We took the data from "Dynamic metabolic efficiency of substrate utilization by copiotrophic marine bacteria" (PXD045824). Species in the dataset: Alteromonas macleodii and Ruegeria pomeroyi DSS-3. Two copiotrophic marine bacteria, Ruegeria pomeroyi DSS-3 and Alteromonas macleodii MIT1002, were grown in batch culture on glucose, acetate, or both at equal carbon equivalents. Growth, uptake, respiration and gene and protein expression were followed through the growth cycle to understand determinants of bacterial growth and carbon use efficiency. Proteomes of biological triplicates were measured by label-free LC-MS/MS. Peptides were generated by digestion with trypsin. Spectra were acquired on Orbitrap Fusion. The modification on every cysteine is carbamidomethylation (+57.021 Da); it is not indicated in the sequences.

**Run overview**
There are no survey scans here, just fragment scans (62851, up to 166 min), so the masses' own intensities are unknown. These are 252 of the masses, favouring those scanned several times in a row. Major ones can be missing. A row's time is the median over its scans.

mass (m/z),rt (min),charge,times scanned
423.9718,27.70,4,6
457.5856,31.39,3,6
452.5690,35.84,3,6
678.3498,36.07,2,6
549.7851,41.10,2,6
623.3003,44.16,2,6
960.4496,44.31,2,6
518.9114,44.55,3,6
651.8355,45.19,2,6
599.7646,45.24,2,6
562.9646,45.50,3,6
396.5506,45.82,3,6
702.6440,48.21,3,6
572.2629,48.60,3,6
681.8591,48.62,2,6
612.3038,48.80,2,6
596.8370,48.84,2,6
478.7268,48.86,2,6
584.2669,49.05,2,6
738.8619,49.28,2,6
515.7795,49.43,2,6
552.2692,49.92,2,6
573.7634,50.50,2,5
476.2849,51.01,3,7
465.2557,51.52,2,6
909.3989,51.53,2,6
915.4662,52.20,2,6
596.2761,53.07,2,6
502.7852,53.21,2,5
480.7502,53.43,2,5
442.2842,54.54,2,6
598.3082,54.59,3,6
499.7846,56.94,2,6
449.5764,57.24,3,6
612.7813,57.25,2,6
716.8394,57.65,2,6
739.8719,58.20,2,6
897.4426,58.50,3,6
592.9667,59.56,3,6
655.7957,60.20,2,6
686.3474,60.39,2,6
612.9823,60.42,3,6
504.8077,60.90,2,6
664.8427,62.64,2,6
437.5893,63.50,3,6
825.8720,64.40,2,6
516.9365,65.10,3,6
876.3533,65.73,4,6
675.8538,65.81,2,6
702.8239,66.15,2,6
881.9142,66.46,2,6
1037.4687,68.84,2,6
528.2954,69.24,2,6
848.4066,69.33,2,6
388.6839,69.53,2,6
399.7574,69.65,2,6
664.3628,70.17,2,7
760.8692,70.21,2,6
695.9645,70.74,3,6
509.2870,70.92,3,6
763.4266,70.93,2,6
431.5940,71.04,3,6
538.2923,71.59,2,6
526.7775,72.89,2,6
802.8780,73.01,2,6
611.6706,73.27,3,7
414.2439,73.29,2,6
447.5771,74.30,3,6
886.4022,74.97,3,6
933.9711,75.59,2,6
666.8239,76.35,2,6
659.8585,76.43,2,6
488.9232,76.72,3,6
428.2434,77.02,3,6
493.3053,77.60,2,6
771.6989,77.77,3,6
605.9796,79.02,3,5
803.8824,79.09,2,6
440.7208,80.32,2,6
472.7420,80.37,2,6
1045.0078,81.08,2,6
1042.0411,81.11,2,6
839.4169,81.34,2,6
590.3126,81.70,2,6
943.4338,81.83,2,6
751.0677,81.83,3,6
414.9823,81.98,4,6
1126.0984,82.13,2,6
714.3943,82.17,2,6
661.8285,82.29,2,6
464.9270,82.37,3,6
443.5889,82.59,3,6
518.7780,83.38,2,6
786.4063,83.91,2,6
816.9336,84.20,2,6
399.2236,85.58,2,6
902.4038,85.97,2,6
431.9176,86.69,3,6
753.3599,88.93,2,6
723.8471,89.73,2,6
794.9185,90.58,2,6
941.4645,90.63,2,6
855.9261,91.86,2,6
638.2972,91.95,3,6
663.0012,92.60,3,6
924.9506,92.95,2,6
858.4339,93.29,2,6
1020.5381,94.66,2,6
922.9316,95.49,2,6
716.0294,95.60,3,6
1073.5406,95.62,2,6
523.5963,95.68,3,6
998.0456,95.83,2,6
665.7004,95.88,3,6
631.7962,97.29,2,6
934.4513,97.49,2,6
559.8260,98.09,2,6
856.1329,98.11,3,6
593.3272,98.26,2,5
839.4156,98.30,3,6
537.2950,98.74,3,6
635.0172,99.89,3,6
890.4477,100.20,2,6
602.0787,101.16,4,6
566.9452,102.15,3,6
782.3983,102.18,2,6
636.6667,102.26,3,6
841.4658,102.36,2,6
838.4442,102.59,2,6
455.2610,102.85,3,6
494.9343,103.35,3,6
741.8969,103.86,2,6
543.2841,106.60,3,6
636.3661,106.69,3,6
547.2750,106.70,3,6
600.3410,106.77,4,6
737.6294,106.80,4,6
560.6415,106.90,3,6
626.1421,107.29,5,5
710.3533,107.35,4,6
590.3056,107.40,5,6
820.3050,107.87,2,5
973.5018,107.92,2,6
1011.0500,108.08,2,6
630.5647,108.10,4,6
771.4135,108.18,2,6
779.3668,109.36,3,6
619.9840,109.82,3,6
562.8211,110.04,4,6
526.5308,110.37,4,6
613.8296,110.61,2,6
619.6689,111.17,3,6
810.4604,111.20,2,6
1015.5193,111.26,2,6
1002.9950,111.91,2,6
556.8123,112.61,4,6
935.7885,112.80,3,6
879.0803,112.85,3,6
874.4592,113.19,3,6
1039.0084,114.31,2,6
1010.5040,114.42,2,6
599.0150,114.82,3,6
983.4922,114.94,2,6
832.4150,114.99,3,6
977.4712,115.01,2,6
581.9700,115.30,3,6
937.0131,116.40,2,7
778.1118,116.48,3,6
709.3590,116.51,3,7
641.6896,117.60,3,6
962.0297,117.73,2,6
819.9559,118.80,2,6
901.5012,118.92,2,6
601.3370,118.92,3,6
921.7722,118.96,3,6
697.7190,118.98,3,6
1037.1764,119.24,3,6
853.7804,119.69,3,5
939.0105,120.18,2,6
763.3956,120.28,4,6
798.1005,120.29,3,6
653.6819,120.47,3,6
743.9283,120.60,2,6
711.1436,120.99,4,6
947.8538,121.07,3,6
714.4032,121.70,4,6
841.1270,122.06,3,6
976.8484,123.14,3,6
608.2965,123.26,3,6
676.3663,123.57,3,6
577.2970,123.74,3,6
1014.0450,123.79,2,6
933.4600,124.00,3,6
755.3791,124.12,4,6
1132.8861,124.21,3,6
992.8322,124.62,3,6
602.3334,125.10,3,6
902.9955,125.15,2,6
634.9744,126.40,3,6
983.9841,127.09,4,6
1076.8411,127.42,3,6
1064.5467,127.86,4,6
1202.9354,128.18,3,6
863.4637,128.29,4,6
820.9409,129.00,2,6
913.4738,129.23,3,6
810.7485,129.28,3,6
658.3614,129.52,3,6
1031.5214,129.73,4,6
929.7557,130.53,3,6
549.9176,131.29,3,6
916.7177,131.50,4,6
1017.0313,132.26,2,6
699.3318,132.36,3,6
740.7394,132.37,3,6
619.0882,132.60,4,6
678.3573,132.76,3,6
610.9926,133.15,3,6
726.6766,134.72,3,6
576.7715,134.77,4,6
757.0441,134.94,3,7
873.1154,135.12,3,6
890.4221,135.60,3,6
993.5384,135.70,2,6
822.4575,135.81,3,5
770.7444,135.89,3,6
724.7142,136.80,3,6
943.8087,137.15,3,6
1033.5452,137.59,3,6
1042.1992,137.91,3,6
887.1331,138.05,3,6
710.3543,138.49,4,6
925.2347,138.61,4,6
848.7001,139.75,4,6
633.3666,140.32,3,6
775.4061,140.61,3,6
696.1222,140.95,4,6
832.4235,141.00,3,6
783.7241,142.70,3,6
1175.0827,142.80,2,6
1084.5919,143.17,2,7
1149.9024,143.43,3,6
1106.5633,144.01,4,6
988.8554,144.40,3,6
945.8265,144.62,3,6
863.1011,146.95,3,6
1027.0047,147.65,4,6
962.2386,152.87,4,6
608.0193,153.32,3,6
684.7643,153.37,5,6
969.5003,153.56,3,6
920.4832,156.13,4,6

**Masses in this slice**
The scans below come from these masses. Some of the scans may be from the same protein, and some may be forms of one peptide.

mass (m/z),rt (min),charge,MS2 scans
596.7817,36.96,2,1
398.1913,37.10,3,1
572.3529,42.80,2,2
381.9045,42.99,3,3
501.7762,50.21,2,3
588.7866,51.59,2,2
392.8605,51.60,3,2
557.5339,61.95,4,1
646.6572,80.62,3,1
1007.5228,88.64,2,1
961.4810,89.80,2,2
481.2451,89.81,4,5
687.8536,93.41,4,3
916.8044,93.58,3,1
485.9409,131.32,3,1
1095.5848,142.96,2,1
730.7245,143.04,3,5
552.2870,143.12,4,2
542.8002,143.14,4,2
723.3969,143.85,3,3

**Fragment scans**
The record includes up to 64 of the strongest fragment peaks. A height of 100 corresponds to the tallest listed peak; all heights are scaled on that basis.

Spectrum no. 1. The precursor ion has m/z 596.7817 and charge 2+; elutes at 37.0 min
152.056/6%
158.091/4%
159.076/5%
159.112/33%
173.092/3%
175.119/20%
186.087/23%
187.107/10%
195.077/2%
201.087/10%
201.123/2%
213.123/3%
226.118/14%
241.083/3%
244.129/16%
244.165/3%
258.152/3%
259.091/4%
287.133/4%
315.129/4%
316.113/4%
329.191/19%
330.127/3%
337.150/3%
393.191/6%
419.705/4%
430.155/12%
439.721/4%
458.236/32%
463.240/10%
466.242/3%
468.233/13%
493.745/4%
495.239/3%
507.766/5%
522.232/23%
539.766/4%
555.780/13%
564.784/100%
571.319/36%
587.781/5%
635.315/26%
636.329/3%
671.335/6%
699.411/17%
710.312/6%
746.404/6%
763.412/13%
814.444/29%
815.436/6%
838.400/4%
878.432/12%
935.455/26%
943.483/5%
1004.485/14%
Likeliest peptide: GGAEDKIEAM[Oxidation]R, 0.99
Assigned peaks: a3+ at 158.091; y1+ at 175.119; b3+ at 186.087; a4+ at 287.133; b4+ at 315.129; AED internal at 316.113; y3-CH4SO+ at 329.191; y3+ at 393.191; b5+ at 430.155; y7++ at 439.721; y4-CH4SO+ at 458.236; y8-H2O++ at 495.239; y9-CH4SO++ at 507.766; y4+ at 522.232; y9++ at 539.766; parent-CH4SO++ at 564.784; y5-CH4SO+ at 571.319; parent-H2O++ at 587.781; y5+ at 635.315; b7+ at 671.335; y6-CH4SO+ at 699.411; y6+ at 763.412; y7-CH4SO+ at 814.444; y7+ at 878.432; y8-CH4SO+ at 943.483

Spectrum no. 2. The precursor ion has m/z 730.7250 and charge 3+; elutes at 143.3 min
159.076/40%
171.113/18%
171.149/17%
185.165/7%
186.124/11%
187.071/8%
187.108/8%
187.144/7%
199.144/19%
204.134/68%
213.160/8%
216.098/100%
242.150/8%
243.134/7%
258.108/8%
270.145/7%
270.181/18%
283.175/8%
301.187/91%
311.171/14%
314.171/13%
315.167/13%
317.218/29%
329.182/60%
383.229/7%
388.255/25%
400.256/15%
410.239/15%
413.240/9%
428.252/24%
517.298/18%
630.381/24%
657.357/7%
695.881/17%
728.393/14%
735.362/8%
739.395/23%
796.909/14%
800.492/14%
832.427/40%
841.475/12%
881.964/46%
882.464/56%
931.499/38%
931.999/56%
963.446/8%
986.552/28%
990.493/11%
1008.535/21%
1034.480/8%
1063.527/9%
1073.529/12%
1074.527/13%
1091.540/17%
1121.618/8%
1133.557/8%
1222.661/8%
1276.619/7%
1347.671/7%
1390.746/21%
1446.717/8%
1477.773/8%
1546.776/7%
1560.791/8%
Likeliest peptide: SAGIVVADSPATLGEAVLEAIGK with a sodium ion in place of a proton (+21.982 Da); the site is not settled, 0.90
Assigned peaks: b2+ at 159.076; GI internal at 171.113; VV-CO internal at 171.149; IV-CO internal at 185.165; y2-H2O+ at 186.124; AD internal at 187.071; y2-NH3+ at 187.108; VV internal at 199.144; y2+ at 204.134; IV internal at 213.160; b3+ at 216.098; AGI internal at 242.150; LE internal at 243.134; PAT internal at 270.145; GIV internal at 270.181; a4+ at 301.187; b4-H2O+ at 311.171; LEA internal at 314.171; y3+ at 317.218; b4+ at 329.182; PATL internal at 383.229; y4+ at 388.255; a5+ at 400.256; b5-H2O+ at 410.239; AVLE internal at 413.240; b5+ at 428.252; y5+ at 517.298; y6+ at 630.381; y14++ at 695.881; y15++ at 739.395; y16++ at 796.909; y8+ at 800.492; y17++ at 832.427; y18++ at 881.964; y18++ 13C at 882.464; y19++ at 931.499; y19++ 13C at 931.999; y10+ at 1008.535; y11+ at 1121.618; y12+ at 1222.661; y14+ at 1390.746; y15+ at 1477.773; b17+ at 1560.791

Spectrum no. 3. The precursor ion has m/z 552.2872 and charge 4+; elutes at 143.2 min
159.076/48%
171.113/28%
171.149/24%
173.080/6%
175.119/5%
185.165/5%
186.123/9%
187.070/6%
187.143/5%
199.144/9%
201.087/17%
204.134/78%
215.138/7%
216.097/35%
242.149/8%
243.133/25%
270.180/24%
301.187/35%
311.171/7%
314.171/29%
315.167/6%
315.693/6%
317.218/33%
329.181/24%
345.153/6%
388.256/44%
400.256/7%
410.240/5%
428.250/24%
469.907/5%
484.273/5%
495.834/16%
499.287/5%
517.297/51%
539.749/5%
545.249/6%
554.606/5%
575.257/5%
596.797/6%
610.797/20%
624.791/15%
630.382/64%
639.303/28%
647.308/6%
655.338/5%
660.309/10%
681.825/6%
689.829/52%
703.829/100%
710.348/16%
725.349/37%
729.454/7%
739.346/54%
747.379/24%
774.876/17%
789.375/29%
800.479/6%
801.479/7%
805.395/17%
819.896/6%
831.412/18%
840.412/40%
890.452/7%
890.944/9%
Relative to scan 2, this peptide measures about 15.97 Da heavier. The peaks in common include that scan's b4+, b5+, y2+, y3+, y4+, y5+, y6+ and y8+. Shifted by that mass, divided by the ion's charge: that scan's y15++ to 747.379, y17++ to 840.412.
Likeliest peptide: SAGIVVADSPATLGEAVLEAIGK plus a calcium ion in place of two protons (+37.947 Da), site not determined, 0.90
Assigned peaks: b2+ at 159.076; GI internal at 171.113; VV-CO internal at 171.149; y2-H2O+ at 186.123; AD internal at 187.070; TL-CO internal at 187.143; VV internal at 199.144; EA internal at 201.087; y2+ at 204.134; TL internal at 215.138; b3+ at 216.097; AGI internal at 242.149; LE internal at 243.133; GIV internal at 270.180; a4+ at 301.187; b4-H2O+ at 311.171; LEA internal at 314.171; y6++ at 315.693; y3+ at 317.218; b4+ at 329.181; y4+ at 388.256; a5+ at 400.256; b5-H2O+ at 410.240; b5+ at 428.250; y5-H2O+ at 499.287; y5+ at 517.297; y6+ at 630.382; y13++ at 655.338; y7+ at 729.454; y15++ at 747.379; y8+ at 800.479; y17-H2O++ at 831.412; y17++ at 840.412

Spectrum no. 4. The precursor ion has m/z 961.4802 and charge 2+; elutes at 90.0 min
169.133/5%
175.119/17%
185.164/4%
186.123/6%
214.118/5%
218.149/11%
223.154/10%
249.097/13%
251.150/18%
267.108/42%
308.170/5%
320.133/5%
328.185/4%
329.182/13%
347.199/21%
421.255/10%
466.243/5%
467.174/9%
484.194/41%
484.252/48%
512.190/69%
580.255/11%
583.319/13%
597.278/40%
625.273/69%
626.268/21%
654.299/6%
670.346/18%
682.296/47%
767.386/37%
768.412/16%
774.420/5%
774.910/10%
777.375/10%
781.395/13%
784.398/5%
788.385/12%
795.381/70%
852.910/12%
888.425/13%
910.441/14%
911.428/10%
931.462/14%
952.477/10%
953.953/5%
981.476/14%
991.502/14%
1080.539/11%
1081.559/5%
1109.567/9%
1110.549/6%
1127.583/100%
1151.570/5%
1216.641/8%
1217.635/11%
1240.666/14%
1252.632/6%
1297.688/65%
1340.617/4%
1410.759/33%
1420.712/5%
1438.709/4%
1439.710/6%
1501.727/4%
Likeliest peptide: GGMEHLGLPVFNSVHEAK, 0.99
Assigned peaks: y2+ at 218.149; HL-CO internal at 223.154; EH-H2O internal at 249.097; HL internal at 251.150; EH internal at 267.108; HLG internal at 308.170; y3-H2O+ at 329.182; HLGL internal at 421.255; y4-H2O+ at 466.243; a5+ at 484.194; y4+ at 484.252; b5+ at 512.190; y5+ at 583.319; a6+ at 597.278; b6+ at 625.273; a7+ at 654.299; y6+ at 670.346; b7+ at 682.296; a8+ at 767.386; y14++ at 774.420; b8-H2O+ at 777.375; y7+ at 784.398; b15++ at 788.385; b8+ at 795.381; b16++ at 852.910; b17++ at 888.425; y8+ at 931.462; parent-H2O++ at 952.477; b10+ at 991.502; y10-H2O+ at 1109.567; y10-NH3+ at 1110.549; y10+ at 1127.583; y11+ at 1240.666; y12+ at 1297.688; y13+ at 1410.759; b14-H2O+ at 1420.712; b14+ at 1438.709; b14+ 13C at 1439.710

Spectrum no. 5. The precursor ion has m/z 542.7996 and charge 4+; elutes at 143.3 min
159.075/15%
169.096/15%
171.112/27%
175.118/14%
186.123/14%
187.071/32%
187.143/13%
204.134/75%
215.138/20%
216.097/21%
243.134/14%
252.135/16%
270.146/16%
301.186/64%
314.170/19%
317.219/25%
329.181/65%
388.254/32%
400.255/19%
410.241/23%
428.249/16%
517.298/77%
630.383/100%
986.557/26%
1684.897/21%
Against scan 2, the neutral mass is about 21.98 Da lighter. Recurring here: scan 2's b3+, b4+, b5+, y2+, y3+, y4+, y5+ and y6+. Shifted by that mass: that scan's y10+ to 986.557.
Likeliest peptide: SAGIVVADSPATLGEAVLEAIGK, 0.90
Assigned peaks: b2+ at 159.075; PA internal at 169.096; GI internal at 171.112; y2-H2O+ at 186.123; AD internal at 187.071; TL-CO internal at 187.143; y2+ at 204.134; TL internal at 215.138; b3+ at 216.097; LE internal at 243.134; PAT-H2O internal at 252.135; PAT internal at 270.146; a4+ at 301.186; LEA internal at 314.170; y3+ at 317.219; b4+ at 329.181; y4+ at 388.254; a5+ at 400.255; b5-H2O+ at 410.241; b5+ at 428.249; y5+ at 517.298; y6+ at 630.383; y10+ at 986.557

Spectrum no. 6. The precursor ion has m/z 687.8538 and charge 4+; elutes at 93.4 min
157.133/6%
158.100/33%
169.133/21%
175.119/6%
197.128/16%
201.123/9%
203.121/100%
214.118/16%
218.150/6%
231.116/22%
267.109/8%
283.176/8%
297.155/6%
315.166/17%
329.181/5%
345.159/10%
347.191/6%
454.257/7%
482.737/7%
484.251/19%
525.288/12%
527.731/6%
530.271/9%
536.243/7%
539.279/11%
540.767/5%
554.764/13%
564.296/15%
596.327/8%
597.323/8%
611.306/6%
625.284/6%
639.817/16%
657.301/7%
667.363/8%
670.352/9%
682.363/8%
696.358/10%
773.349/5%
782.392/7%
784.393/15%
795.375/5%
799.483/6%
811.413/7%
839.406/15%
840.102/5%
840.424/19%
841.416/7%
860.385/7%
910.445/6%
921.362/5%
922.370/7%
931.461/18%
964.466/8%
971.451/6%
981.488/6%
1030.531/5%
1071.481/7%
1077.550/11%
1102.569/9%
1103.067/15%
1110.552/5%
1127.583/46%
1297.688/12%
Against scan 4, the neutral mass is about 826.44 Da heavier. The peaks in common include scan 4's y2+, y4+, y6+, y7+, y8+, y10+ and y12+.
Likeliest peptide: MVGGVTPGKGGMEHLGLPVFNSVHEAK, 0.90
Assigned peaks: PV-CO internal at 169.133; PV internal at 197.128; y2-NH3+ at 201.123; a2+ at 203.121; VGG internal at 214.118; y2+ at 218.150; b2+ at 231.116; EH internal at 267.109; PGK internal at 283.176; GGVT internal at 315.166; y3-H2O+ at 329.181; b4+ at 345.159; y3+ at 347.191; y4+ at 484.251; y10++ at 564.296; y6+ at 670.352; y7+ at 784.393; b17++ at 811.413; y25+++ at 840.102; y8+ at 931.461; y9+ at 1030.531; y21++ at 1102.569; y21++ 13C at 1103.067; y10-NH3+ at 1110.552; y10+ at 1127.583; y12+ at 1297.688
Likely interfering peptide: IAPVMDSEFDLGDAAAAHAR, 3+, precursor 686.33. Ions: y1+ at 175.119; y5+ at 525.288; y6+ at 596.327; y7+ at 667.363; y8+ at 782.392; y9+ at 839.406

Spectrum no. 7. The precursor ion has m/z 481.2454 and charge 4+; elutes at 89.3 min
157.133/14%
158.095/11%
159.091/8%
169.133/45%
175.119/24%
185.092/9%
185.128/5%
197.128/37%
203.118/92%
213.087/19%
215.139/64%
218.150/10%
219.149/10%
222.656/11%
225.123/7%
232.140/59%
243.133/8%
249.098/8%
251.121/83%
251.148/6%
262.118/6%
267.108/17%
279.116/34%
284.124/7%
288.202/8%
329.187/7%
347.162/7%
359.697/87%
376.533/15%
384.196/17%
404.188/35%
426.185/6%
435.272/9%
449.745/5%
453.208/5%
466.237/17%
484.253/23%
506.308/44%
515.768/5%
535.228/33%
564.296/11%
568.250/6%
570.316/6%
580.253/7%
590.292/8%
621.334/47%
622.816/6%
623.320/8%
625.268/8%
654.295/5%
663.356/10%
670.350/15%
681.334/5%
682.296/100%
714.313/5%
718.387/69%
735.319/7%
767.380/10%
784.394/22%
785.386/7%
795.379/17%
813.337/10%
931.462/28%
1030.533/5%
Same neutral mass as scan 4, at another charge. The peaks in common include that scan's b7+, b8+, y2+, y4+, y6+, y7+ and y8+.
Likeliest peptide: GGMEHLGLPVFNSVHEAK, 0.99
Assigned peaks: y2+ at 218.150; y10+++ at 376.533; SVHE internal at 453.208; y8++ at 466.237; y4+ at 484.253; y9++ at 515.768; y10++ at 564.296; y6+ at 670.350; b7+ at 682.296; a8+ at 767.380; y7+ at 784.394; b8+ at 795.379; y8+ at 931.462; y9+ at 1030.533

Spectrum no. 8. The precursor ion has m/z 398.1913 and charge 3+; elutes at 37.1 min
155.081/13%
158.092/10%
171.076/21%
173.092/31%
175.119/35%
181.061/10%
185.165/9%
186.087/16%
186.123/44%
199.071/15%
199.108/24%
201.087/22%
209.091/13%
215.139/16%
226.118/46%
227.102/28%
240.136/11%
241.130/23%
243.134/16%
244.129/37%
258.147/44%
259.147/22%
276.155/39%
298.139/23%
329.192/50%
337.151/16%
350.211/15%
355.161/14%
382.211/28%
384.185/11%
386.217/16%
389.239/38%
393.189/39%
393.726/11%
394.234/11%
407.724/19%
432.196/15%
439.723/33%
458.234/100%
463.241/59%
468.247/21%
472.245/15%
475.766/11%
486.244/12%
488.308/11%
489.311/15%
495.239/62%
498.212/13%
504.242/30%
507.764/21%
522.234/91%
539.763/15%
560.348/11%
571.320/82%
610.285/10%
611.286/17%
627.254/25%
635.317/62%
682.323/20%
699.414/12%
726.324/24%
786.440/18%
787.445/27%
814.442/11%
The same neutral mass as scan 1, at another charge and at about the same time. The peaks in common include scan 1's b3+, y1+, y3+, y4+, y5+, y7++ and y9++.
Likeliest peptide: GGAEDKIEAM[Oxidation]R, 0.99
Assigned peaks: a3+ at 158.092; y1+ at 175.119; b3+ at 186.087; y3-CH4SO+ at 329.192; y6-CH4SO++ at 350.211; y6++ at 382.211; y3+ at 393.189; y7-CH4SO++ at 407.724; y7++ at 439.723; y4-CH4SO+ at 458.234; y8-CH4SO++ at 472.245; y8-H2O++ at 495.239; y8++ at 504.242; y9-CH4SO++ at 507.764; y4+ at 522.234; y9++ at 539.763; y5-CH4SO+ at 571.320; y5+ at 635.317; y6-CH4SO+ at 699.414; y7-CH4SO+ at 814.442

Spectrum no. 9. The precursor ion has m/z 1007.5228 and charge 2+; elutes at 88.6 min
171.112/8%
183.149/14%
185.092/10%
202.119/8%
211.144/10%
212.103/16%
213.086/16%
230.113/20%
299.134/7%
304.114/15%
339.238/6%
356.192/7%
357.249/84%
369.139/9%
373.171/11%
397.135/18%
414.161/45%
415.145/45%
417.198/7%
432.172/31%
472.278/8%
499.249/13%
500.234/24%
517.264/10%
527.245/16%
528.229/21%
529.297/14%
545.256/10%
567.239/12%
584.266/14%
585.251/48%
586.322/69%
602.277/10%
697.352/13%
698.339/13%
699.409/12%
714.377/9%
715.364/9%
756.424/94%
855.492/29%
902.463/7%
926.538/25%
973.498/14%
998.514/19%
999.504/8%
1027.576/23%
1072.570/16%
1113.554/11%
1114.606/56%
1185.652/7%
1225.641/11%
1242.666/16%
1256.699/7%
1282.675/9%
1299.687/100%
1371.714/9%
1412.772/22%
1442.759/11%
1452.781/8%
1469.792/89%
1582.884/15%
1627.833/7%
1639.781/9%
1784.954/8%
Likeliest peptide: QTSDIGLGQSTAVGIGGDPIK, 0.99
Assigned peaks: IG internal at 171.112; PI-CO internal at 183.149; a2+ at 202.119; PI internal at 211.144; b2-H2O+ at 212.103; b2-NH3+ at 213.086; b2+ at 230.113; b3-H2O+ at 299.134; TSD internal at 304.114; y3-H2O+ at 339.238; GLGQ internal at 356.192; y3+ at 357.249; SDIG internal at 373.171; b4-H2O+ at 414.161; b4-NH3+ at 415.145; TSDI internal at 417.198; b4+ at 432.172; y4+ at 472.278; a5+ at 517.264; b5-H2O+ at 527.245; b5-NH3+ at 528.229; y5+ at 529.297; b5+ at 545.256; b6-H2O+ at 584.266; b6-NH3+ at 585.251; y6+ at 586.322; b6+ at 602.277; b7-H2O+ at 697.352; b7-NH3+ at 698.339; y7+ at 699.409; b7+ at 715.364; y8+ at 756.424; y9+ at 855.492; parent-H2O++ at 998.514; y11+ at 1027.576; y12+ at 1114.606; y13-NH3+ at 1225.641; y13+ at 1242.666; y14+ at 1299.687; y15+ at 1412.772; y16-NH3+ at 1452.781; y16+ at 1469.792; y17+ at 1582.884; b18-H2O+ at 1639.781

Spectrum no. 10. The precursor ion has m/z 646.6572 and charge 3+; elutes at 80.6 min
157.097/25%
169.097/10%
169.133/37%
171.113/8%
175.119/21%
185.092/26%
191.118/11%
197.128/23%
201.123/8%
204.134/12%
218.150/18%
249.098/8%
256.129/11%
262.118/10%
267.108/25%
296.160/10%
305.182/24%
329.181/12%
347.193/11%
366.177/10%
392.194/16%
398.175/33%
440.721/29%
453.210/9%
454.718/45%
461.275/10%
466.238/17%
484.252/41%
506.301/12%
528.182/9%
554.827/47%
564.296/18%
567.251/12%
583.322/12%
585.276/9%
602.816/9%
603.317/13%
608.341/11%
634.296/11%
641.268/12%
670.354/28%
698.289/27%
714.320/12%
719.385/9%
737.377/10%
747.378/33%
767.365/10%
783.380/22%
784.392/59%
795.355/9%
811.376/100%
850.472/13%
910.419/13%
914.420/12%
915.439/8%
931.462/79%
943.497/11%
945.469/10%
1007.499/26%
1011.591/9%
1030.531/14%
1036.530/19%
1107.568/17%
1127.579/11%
Relative to scan 7, the neutral mass is about 16.00 Da heavier. Recurring here: that scan's y2+, y4+, y6+, y7+, y8+, y8++, y9+ and y10++. Shifted by that mass: that scan's b7+ to 698.289, b8+ to 811.376.
Likeliest peptide: GGM[Oxidation]EHLGLPVFNSVHEAK, 0.99
Assigned peaks: PV-CO internal at 169.133; LG internal at 171.113; PV internal at 197.128; y2-NH3+ at 201.123; y2+ at 218.150; EH-H2O internal at 249.098; FN internal at 262.118; EH internal at 267.108; y3-H2O+ at 329.181; y3+ at 347.193; VHE internal at 366.177; SVHE internal at 453.210; b9++ at 454.718; y8++ at 466.238; y4+ at 484.252; b5+ at 528.182; y10++ at 564.296; y5+ at 583.322; b7-CH4SO+ at 634.296; b6+ at 641.268; y6+ at 670.354; b7+ at 698.289; b8-CH4SO+ at 747.378; y7-NH3+ at 767.365; a8+ at 783.380; y7+ at 784.392; b8+ at 811.376; y8+ at 931.462; b10-CH4SO+ at 943.497; b10+ at 1007.499; y9+ at 1030.531; y10+ at 1127.579

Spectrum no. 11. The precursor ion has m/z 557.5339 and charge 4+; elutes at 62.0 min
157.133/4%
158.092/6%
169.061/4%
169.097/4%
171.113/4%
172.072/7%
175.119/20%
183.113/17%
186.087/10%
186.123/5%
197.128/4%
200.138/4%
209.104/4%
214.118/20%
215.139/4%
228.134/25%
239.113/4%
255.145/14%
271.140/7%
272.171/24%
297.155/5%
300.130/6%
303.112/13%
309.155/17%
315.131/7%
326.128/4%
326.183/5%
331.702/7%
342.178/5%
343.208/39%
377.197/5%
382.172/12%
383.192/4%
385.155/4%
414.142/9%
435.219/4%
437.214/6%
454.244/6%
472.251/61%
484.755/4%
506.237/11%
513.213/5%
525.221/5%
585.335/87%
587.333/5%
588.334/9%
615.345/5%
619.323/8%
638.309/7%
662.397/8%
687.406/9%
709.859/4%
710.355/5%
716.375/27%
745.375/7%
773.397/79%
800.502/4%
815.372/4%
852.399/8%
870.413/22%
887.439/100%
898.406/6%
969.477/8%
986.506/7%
Likeliest peptide: MGHAGAIVAGGKGGAEDKIEAMR picked at isotope +1, 0.90
Assigned peaks: y1-NH3+ at 158.092; y1+ at 175.119; b3+ at 326.128; y3+ at 377.197; y4+ at 506.237; b6+ at 525.221; y5+ at 619.323; b7+ at 638.309; y14++ at 709.859; y14++ 13C at 710.355; y15++ at 745.375

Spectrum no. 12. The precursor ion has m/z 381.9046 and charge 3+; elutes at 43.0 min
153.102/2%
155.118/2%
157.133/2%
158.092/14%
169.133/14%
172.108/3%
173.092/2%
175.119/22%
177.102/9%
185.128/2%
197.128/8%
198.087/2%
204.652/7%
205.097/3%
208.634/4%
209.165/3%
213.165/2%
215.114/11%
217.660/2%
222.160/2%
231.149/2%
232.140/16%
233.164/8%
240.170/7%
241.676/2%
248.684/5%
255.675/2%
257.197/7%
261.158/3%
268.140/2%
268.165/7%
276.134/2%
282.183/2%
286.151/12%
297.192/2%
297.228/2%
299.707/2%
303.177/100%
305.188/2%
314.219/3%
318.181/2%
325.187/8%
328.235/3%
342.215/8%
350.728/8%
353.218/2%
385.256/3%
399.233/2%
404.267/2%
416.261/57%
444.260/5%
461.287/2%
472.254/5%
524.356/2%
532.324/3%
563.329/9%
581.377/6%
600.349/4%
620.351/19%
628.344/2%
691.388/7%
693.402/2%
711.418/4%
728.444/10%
Likeliest peptide: KKPVAGFIAGR, 0.99
Assigned peaks: IA-CO internal at 157.133; y1-NH3+ at 158.092; PV-CO internal at 169.133; y1+ at 175.119; GF-CO internal at 177.102; IA internal at 185.128; PV internal at 197.128; GF internal at 205.097; y4++ at 208.634; y2-NH3+ at 215.114; y2+ at 232.140; FI-CO internal at 233.164; b2-NH3+ at 240.170; b2+ at 257.197; FI internal at 261.158; PVA internal at 268.165; AGF internal at 276.134; b6-H2O++ at 282.183; y3-NH3+ at 286.151; y3+ at 303.177; GFI internal at 318.181; PVAG internal at 325.187; y4-NH3+ at 399.233; y4+ at 416.261; y9++ at 444.260; PVAGF internal at 472.254; b5+ at 524.356; y5+ at 563.329; b6+ at 581.377; y6+ at 620.351; y7+ at 691.388; b7-NH3+ at 711.418; b7+ at 728.444

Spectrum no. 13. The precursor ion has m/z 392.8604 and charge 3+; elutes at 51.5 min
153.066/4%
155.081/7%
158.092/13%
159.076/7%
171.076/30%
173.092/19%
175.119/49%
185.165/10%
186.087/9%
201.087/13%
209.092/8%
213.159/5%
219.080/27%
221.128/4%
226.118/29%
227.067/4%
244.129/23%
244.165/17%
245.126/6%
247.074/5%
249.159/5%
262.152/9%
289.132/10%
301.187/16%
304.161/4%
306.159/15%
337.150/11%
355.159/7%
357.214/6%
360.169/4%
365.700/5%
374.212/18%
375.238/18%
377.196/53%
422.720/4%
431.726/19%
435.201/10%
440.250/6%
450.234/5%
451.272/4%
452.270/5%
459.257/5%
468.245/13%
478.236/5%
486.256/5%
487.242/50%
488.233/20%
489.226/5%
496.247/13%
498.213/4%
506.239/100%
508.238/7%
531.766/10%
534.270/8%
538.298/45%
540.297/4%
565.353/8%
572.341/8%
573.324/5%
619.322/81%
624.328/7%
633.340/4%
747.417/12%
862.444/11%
Compared with scan 1, this peptide measures about 15.99 Da lighter. Shared peaks include scan 1's b3+ and y1+. Shifted by that mass: that scan's y3+ to 377.196, y4+ to 506.239, y5+ to 619.322, y6+ to 747.417, y7+ to 862.444.
Likeliest peptide: GGAEDKIEAMR, 0.99
Assigned peaks: a3+ at 158.092; AE-CO internal at 173.092; y1+ at 175.119; b3+ at 186.087; AE internal at 201.087; DK internal at 244.129; y2-NH3+ at 289.132; y2+ at 306.159; DKI internal at 357.214; y3-NH3+ at 360.169; y6-NH3++ at 365.700; y6++ at 374.212; y3+ at 377.196; y7-H2O++ at 422.720; y7++ at 431.726; EDKI internal at 486.256; y8-H2O++ at 487.242; y4-H2O+ at 488.233; y8++ at 496.247; y4+ at 506.239; y9++ at 531.766; y5+ at 619.322; y6+ at 747.417; y7+ at 862.444

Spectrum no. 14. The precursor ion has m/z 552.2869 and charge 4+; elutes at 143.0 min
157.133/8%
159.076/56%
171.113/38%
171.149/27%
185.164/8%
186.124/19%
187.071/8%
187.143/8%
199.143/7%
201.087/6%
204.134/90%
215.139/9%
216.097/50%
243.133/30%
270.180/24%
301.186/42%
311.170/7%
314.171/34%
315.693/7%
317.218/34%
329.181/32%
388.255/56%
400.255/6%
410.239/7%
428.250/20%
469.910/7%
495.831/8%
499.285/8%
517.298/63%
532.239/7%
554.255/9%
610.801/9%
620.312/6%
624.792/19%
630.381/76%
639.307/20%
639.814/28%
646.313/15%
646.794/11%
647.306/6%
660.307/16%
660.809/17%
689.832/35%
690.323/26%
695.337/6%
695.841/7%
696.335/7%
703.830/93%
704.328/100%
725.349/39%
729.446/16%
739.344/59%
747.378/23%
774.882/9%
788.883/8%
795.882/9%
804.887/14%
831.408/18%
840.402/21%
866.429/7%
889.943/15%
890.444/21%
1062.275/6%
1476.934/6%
Same precursor as scan 3 and at about the same time. A modification may sit on another residue here, which would move the fragments between the two sites. The peaks in common include scan 3's y2+, y3+, y4+, y5+, y6+, y6++, y7+ and y17++.
Likeliest peptide: SAGIVVADSPATLGEAVLEAIGK + a calcium ion in place of two protons (+37.947 Da) (site open), 0.90
Assigned peaks: b2+ at 159.076; y2-H2O+ at 186.124; y2+ at 204.134; b3+ at 216.097; GIV internal at 270.180; a4+ at 301.186; b4-H2O+ at 311.170; LEA internal at 314.171; y6++ at 315.693; y3+ at 317.218; b4+ at 329.181; y4+ at 388.255; a5+ at 400.255; b5-H2O+ at 410.239; b5+ at 428.250; y5-H2O+ at 499.285; y5+ at 517.298; y6+ at 630.381; y7+ at 729.446; y16-H2O++ at 795.882; y16++ at 804.887; y17-H2O++ at 831.408; y17++ at 840.402; y18++ at 889.943; y18++ 13C at 890.444

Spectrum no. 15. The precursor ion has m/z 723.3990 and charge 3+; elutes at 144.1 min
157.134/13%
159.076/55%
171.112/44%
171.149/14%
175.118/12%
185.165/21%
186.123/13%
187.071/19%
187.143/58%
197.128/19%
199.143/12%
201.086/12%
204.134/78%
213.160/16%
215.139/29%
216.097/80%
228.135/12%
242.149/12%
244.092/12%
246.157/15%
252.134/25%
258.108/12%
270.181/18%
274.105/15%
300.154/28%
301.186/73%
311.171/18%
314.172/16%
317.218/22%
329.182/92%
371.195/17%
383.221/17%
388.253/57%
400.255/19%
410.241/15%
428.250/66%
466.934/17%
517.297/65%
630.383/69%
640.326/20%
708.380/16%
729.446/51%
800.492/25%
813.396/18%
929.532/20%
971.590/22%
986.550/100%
Same neutral mass as scan 5, in a different charge state. Recurring here: that scan's b4+, b5+, y2+, y3+, y4+, y5+, y6+ and y10+.
Likeliest peptide: SAGIVVADSPATLGEAVLEAIGK, 0.99
Assigned peaks: b2+ at 159.076; GI internal at 171.112; VV-CO internal at 171.149; IV-CO internal at 185.165; y2-H2O+ at 186.123; AD internal at 187.071; TL-CO internal at 187.143; TL-H2O internal at 197.128; VV internal at 199.143; EA internal at 201.086; y2+ at 204.134; IV internal at 213.160; TL internal at 215.139; b3+ at 216.097; AGI internal at 242.149; GEA internal at 258.108; GIV internal at 270.181; ADS internal at 274.105; LGE internal at 300.154; a4+ at 301.186; b4-H2O+ at 311.171; LEA internal at 314.172; y3+ at 317.218; b4+ at 329.182; LGEA internal at 371.195; y4+ at 388.253; a5+ at 400.255; b5-H2O+ at 410.241; b5+ at 428.250; y5+ at 517.297; y6+ at 630.383; y7+ at 729.446; y8+ at 800.492; y9+ at 929.532; y10+ at 986.550

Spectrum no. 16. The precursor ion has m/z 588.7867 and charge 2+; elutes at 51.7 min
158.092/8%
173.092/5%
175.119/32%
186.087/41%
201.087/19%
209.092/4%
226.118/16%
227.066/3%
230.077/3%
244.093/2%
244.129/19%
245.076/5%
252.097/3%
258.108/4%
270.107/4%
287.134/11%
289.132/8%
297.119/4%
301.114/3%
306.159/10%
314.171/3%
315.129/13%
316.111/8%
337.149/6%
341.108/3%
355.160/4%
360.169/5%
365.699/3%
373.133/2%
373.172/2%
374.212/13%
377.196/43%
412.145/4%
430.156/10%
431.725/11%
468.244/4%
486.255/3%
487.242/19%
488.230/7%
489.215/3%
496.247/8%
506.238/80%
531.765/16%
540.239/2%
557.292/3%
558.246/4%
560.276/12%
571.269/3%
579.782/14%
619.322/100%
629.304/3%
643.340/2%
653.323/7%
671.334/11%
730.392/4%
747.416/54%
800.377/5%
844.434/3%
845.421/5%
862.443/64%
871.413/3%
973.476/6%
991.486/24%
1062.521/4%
Same neutral mass as scan 13, in a different charge state and at about the same time. Shared peaks include scan 13's y4+, y5+, y6+, y6++, y7+, y7++, y8++ and y9++.
Likeliest peptide: GGAEDKIEAMR, 0.99
Assigned peaks: a3+ at 158.092; AE-CO internal at 173.092; y1+ at 175.119; b3+ at 186.087; AE internal at 201.087; ED-H2O internal at 227.066; DK internal at 244.129; ED internal at 245.076; GAE internal at 258.108; a4+ at 287.134; y2-NH3+ at 289.132; b4-H2O+ at 297.119; y2+ at 306.159; IEA internal at 314.171; b4+ at 315.129; AED internal at 316.111; EDK-H2O internal at 355.160; y3-NH3+ at 360.169; y6-NH3++ at 365.699; GAED internal at 373.133; EDK internal at 373.172; y6++ at 374.212; y3+ at 377.196; b5-H2O+ at 412.145; b5+ at 430.156; y7++ at 431.725; EDKI internal at 486.255; y8-H2O++ at 487.242; y4-H2O+ at 488.230; y4-NH3+ at 489.215; y8++ at 496.247; y4+ at 506.238; y9++ at 531.765; b6-H2O+ at 540.239; b6+ at 558.246; y10++ at 560.276; parent-H2O++ at 579.782; y5+ at 619.322; a7+ at 643.340; b7-H2O+ at 653.323; b7+ at 671.334; y6-NH3+ at 730.392; y6+ at 747.416; b8+ at 800.377; y7-H2O+ at 844.434; y7-NH3+ at 845.421; y7+ at 862.443; b9+ at 871.413; y8-H2O+ at 973.476; y8+ at 991.486; y9+ at 1062.521

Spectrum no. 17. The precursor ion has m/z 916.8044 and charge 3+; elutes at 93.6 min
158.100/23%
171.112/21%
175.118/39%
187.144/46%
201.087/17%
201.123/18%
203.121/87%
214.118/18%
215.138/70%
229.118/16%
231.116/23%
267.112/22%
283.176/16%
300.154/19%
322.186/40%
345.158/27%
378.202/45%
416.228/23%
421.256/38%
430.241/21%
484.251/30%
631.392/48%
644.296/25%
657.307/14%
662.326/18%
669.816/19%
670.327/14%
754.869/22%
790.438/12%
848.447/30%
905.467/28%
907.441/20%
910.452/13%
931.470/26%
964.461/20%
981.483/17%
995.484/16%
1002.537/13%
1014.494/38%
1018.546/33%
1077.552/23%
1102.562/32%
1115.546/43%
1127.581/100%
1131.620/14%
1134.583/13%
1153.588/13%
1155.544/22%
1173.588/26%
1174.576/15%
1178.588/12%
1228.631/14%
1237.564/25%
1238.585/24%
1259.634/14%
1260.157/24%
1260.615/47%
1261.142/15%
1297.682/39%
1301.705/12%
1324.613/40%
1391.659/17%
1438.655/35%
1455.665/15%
Same neutral mass as scan 6, at another charge and at about the same time. Shared peaks include scan 6's b2+, b4+, y4+, y8+, y10+, y12+ and y21++.
Likeliest peptide: MVGGVTPGKGGMEHLGLPVFNSVHEAK, 0.90
Assigned peaks: y2-NH3+ at 201.123; a2+ at 203.121; VGG internal at 214.118; b2+ at 231.116; PGK internal at 283.176; b4+ at 345.158; HLGL internal at 421.256; y4+ at 484.251; b14++ at 669.816; b16++ at 754.869; y8+ at 931.470; y21++ at 1102.562; y10+ at 1127.581; y25++ at 1259.634; y12+ at 1297.682

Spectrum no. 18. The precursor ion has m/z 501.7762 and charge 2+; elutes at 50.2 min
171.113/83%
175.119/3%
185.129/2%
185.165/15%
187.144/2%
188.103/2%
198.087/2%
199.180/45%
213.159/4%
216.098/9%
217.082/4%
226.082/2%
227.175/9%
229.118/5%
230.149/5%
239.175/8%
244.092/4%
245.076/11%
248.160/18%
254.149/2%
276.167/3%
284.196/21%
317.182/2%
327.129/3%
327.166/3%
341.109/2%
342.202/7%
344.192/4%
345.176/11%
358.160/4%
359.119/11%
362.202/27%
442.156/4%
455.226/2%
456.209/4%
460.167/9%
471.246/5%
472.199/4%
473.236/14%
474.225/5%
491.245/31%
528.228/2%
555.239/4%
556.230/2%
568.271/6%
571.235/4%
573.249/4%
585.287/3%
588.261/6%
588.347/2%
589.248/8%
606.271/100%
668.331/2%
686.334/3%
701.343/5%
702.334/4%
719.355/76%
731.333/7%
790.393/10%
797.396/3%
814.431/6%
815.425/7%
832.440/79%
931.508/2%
Likeliest peptide: AVLIDENTK, 0.99
Assigned peaks: b2+ at 171.113; VL-CO internal at 185.165; NT-CO internal at 188.103; NT-H2O internal at 198.087; LI-CO internal at 199.180; VL internal at 213.159; NT internal at 216.098; DE-CO internal at 217.082; EN-H2O internal at 226.082; LI internal at 227.175; ID internal at 229.118; y2-H2O+ at 230.149; EN internal at 244.092; DE internal at 245.076; y2+ at 248.160; b3+ at 284.196; DEN-H2O internal at 341.109; LID internal at 342.202; y3-H2O+ at 344.192; y3-NH3+ at 345.176; IDE internal at 358.160; DEN internal at 359.119; y3+ at 362.202; DENT internal at 460.167; LIDE internal at 471.246; y4-H2O+ at 473.236; y4+ at 491.245; y5-H2O+ at 588.261; y5-NH3+ at 589.248; y5+ at 606.271; y6-H2O+ at 701.343; y6-NH3+ at 702.334; y6+ at 719.355; y7-H2O+ at 814.431; y7+ at 832.440; y8+ at 931.508

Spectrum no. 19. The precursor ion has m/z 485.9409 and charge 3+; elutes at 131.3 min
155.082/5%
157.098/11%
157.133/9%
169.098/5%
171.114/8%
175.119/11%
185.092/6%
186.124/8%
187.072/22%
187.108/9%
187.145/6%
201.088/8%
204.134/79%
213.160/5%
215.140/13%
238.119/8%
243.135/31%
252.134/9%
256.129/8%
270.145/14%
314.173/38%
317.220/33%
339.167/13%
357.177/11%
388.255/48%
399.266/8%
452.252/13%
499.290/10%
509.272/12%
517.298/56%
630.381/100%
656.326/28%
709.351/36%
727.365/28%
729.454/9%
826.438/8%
Compared with scan 5, the neutral mass is about 712.37 Da lighter. Shared peaks include that scan's y2+, y3+, y4+, y5+ and y6+.
Likeliest peptide: SPATLGEAVLEAIGK, 0.99
Assigned peaks: a2+ at 157.098; PA internal at 169.098; LG internal at 171.114; b2+ at 185.092; y2-H2O+ at 186.124; GE internal at 187.072; y2-NH3+ at 187.108; TL-CO internal at 187.145; EA internal at 201.088; y2+ at 204.134; VL internal at 213.160; TL internal at 215.140; b3-H2O+ at 238.119; LE internal at 243.135; PAT-H2O internal at 252.134; b3+ at 256.129; PAT internal at 270.145; LEA internal at 314.173; y3+ at 317.220; b4-H2O+ at 339.167; b4+ at 357.177; y4+ at 388.255; b5-H2O+ at 452.252; y5-H2O+ at 499.290; b6-H2O+ at 509.272; y5+ at 517.298; y6+ at 630.381; b7+ at 656.326; b8-H2O+ at 709.351; b8+ at 727.365; y7+ at 729.454; b9+ at 826.438

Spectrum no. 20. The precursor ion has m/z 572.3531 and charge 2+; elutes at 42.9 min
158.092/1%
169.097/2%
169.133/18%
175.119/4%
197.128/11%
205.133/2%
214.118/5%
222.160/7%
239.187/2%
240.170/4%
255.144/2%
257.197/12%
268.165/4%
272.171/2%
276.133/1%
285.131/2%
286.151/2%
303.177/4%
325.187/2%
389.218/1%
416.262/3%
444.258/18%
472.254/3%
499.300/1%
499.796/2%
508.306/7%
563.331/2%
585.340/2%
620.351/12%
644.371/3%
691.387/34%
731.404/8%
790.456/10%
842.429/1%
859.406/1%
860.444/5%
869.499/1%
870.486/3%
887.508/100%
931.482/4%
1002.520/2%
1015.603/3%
The same neutral mass as scan 12, at another charge and at about the same time. Shared peaks include scan 12's b2+, y1+, y3+, y4+, y5+, y6+, y7+ and y9++.
Likeliest peptide: KKPVAGFIAGR, 0.99
Assigned peaks: y1-NH3+ at 158.092; PV-CO internal at 169.133; y1+ at 175.119; PV internal at 197.128; b2-H2O+ at 239.187; b2-NH3+ at 240.170; b2+ at 257.197; PVA internal at 268.165; AGF internal at 276.133; y3-NH3+ at 286.151; y3+ at 303.177; PVAG internal at 325.187; AGFI internal at 389.218; y4+ at 416.262; y9++ at 444.258; PVAGF internal at 472.254; y10-NH3++ at 499.796; y10++ at 508.306; y5+ at 563.331; PVAGFI internal at 585.340; y6+ at 620.351; y7+ at 691.387; y8+ at 790.456; y9-NH3+ at 870.486; y9+ at 887.508; y10+ at 1015.603
Likely interfering peptide: AAAAESGTTLPR, 2+, precursor 572.80. Ions: b3+ at 214.118; y2+ at 272.171; y6+ at 644.371; y7+ at 731.404; y8+ at 860.444; y9+ at 931.482; y10+ at 1002.520

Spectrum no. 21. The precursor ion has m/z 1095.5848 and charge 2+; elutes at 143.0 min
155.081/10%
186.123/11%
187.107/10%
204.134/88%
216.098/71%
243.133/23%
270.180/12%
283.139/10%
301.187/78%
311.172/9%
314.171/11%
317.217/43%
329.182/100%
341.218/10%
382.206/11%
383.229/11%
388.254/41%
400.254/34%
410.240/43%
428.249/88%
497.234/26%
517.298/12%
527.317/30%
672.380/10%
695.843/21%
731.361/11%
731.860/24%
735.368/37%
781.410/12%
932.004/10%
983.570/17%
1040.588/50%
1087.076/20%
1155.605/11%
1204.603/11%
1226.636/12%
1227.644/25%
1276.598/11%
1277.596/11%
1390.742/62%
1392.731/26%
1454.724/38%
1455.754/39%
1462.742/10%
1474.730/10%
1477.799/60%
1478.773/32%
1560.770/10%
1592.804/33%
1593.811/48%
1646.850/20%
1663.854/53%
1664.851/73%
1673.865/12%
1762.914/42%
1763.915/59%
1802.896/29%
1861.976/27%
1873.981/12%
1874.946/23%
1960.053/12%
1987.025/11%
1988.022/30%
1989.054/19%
The same neutral mass as scan 2, in a different charge state and at about the same time. Recurring here: scan 2's b5+, b17+, y2+, y3+, y4+, y5+, y14+ and y15+.
Likeliest peptide: SAGIVVADSPATLGEAVLEAIGK with a sodium ion in place of a proton (+21.982 Da) (unlocalised), 0.90
Assigned peaks: y2-H2O+ at 186.123; y2-NH3+ at 187.107; y2+ at 204.134; b3+ at 216.098; LE internal at 243.133; GIV internal at 270.180; a4+ at 301.187; b4-H2O+ at 311.172; LEA internal at 314.171; y3+ at 317.217; b4+ at 329.182; AGIV internal at 341.218; PATL internal at 383.229; y4+ at 388.254; a5+ at 400.254; b5-H2O+ at 410.240; b5+ at 428.249; y5+ at 517.298; b6+ at 527.317; parent-NH3++ at 1087.076; y14+ at 1390.742; y15+ at 1477.799; b17+ at 1560.770; y16+ at 1592.804; y16+ 13C at 1593.811; y17+ at 1663.854; y17+ 13C at 1664.851; b18+ at 1673.865; y18+ at 1762.914; y18+ 13C at 1763.915; b19+ at 1802.896; y19+ at 1861.976; b21+ at 1987.025

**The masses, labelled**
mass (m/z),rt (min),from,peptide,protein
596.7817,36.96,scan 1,GGAEDKIEAM[Oxidation]R,sucD
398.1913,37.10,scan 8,GGAEDKIEAM[Oxidation]R,sucD
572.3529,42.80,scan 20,KKPVAGFIAGR,sucD
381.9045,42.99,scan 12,KKPVAGFIAGR,sucD
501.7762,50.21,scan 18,AVLIDENTK,sucD
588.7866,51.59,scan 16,GGAEDKIEAMR,sucD
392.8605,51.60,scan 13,GGAEDKIEAMR,sucD
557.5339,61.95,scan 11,MGHAGAIVAGGKGGAEDKIEAMR picked at isotope +1,sucD
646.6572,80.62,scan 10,GGM[Oxidation]EHLGLPVFNSVHEAK,sucD
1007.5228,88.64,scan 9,QTSDIGLGQSTAVGIGGDPIK,sucD
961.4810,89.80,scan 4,GGMEHLGLPVFNSVHEAK,sucD
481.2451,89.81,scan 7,GGMEHLGLPVFNSVHEAK,sucD
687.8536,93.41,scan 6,MVGGVTPGKGGMEHLGLPVFNSVHEAK,sucD
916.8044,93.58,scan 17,MVGGVTPGKGGMEHLGLPVFNSVHEAK,sucD
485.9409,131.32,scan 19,SPATLGEAVLEAIGK,sucD
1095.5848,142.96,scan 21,SAGIVVADSPATLGEAVLEAIGK with a sodium ion in place of a proton (+21.982 Da); the site is not settled,sucD
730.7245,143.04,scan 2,"SAGIVVADSPATLGEAVLEAIGK, carrying a sodium ion in place of a proton (+21.982 Da) at an undetermined site",sucD
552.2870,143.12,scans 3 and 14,"SAGIVVADSPATLGEAVLEAIGK, carrying a calcium ion in place of two protons (+37.947 Da) at an undetermined site",sucD
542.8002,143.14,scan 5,SAGIVVADSPATLGEAVLEAIGK,sucD
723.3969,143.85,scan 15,SAGIVVADSPATLGEAVLEAIGK,sucD

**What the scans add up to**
- Scans 1, 2, 3, 4, 5, 6, 7, 8, 9, 10, 11, 12, 13, 14, 15, 16, 17, 18, 19, 20 and 21: 9 peptides of Succinate--CoA ligase [ADP-forming] subunit alpha (sucD, Q5LXC5). These scans cover residues 2-10, 35-61, 164-184, 231-241 and 249-294 of its 294 residues.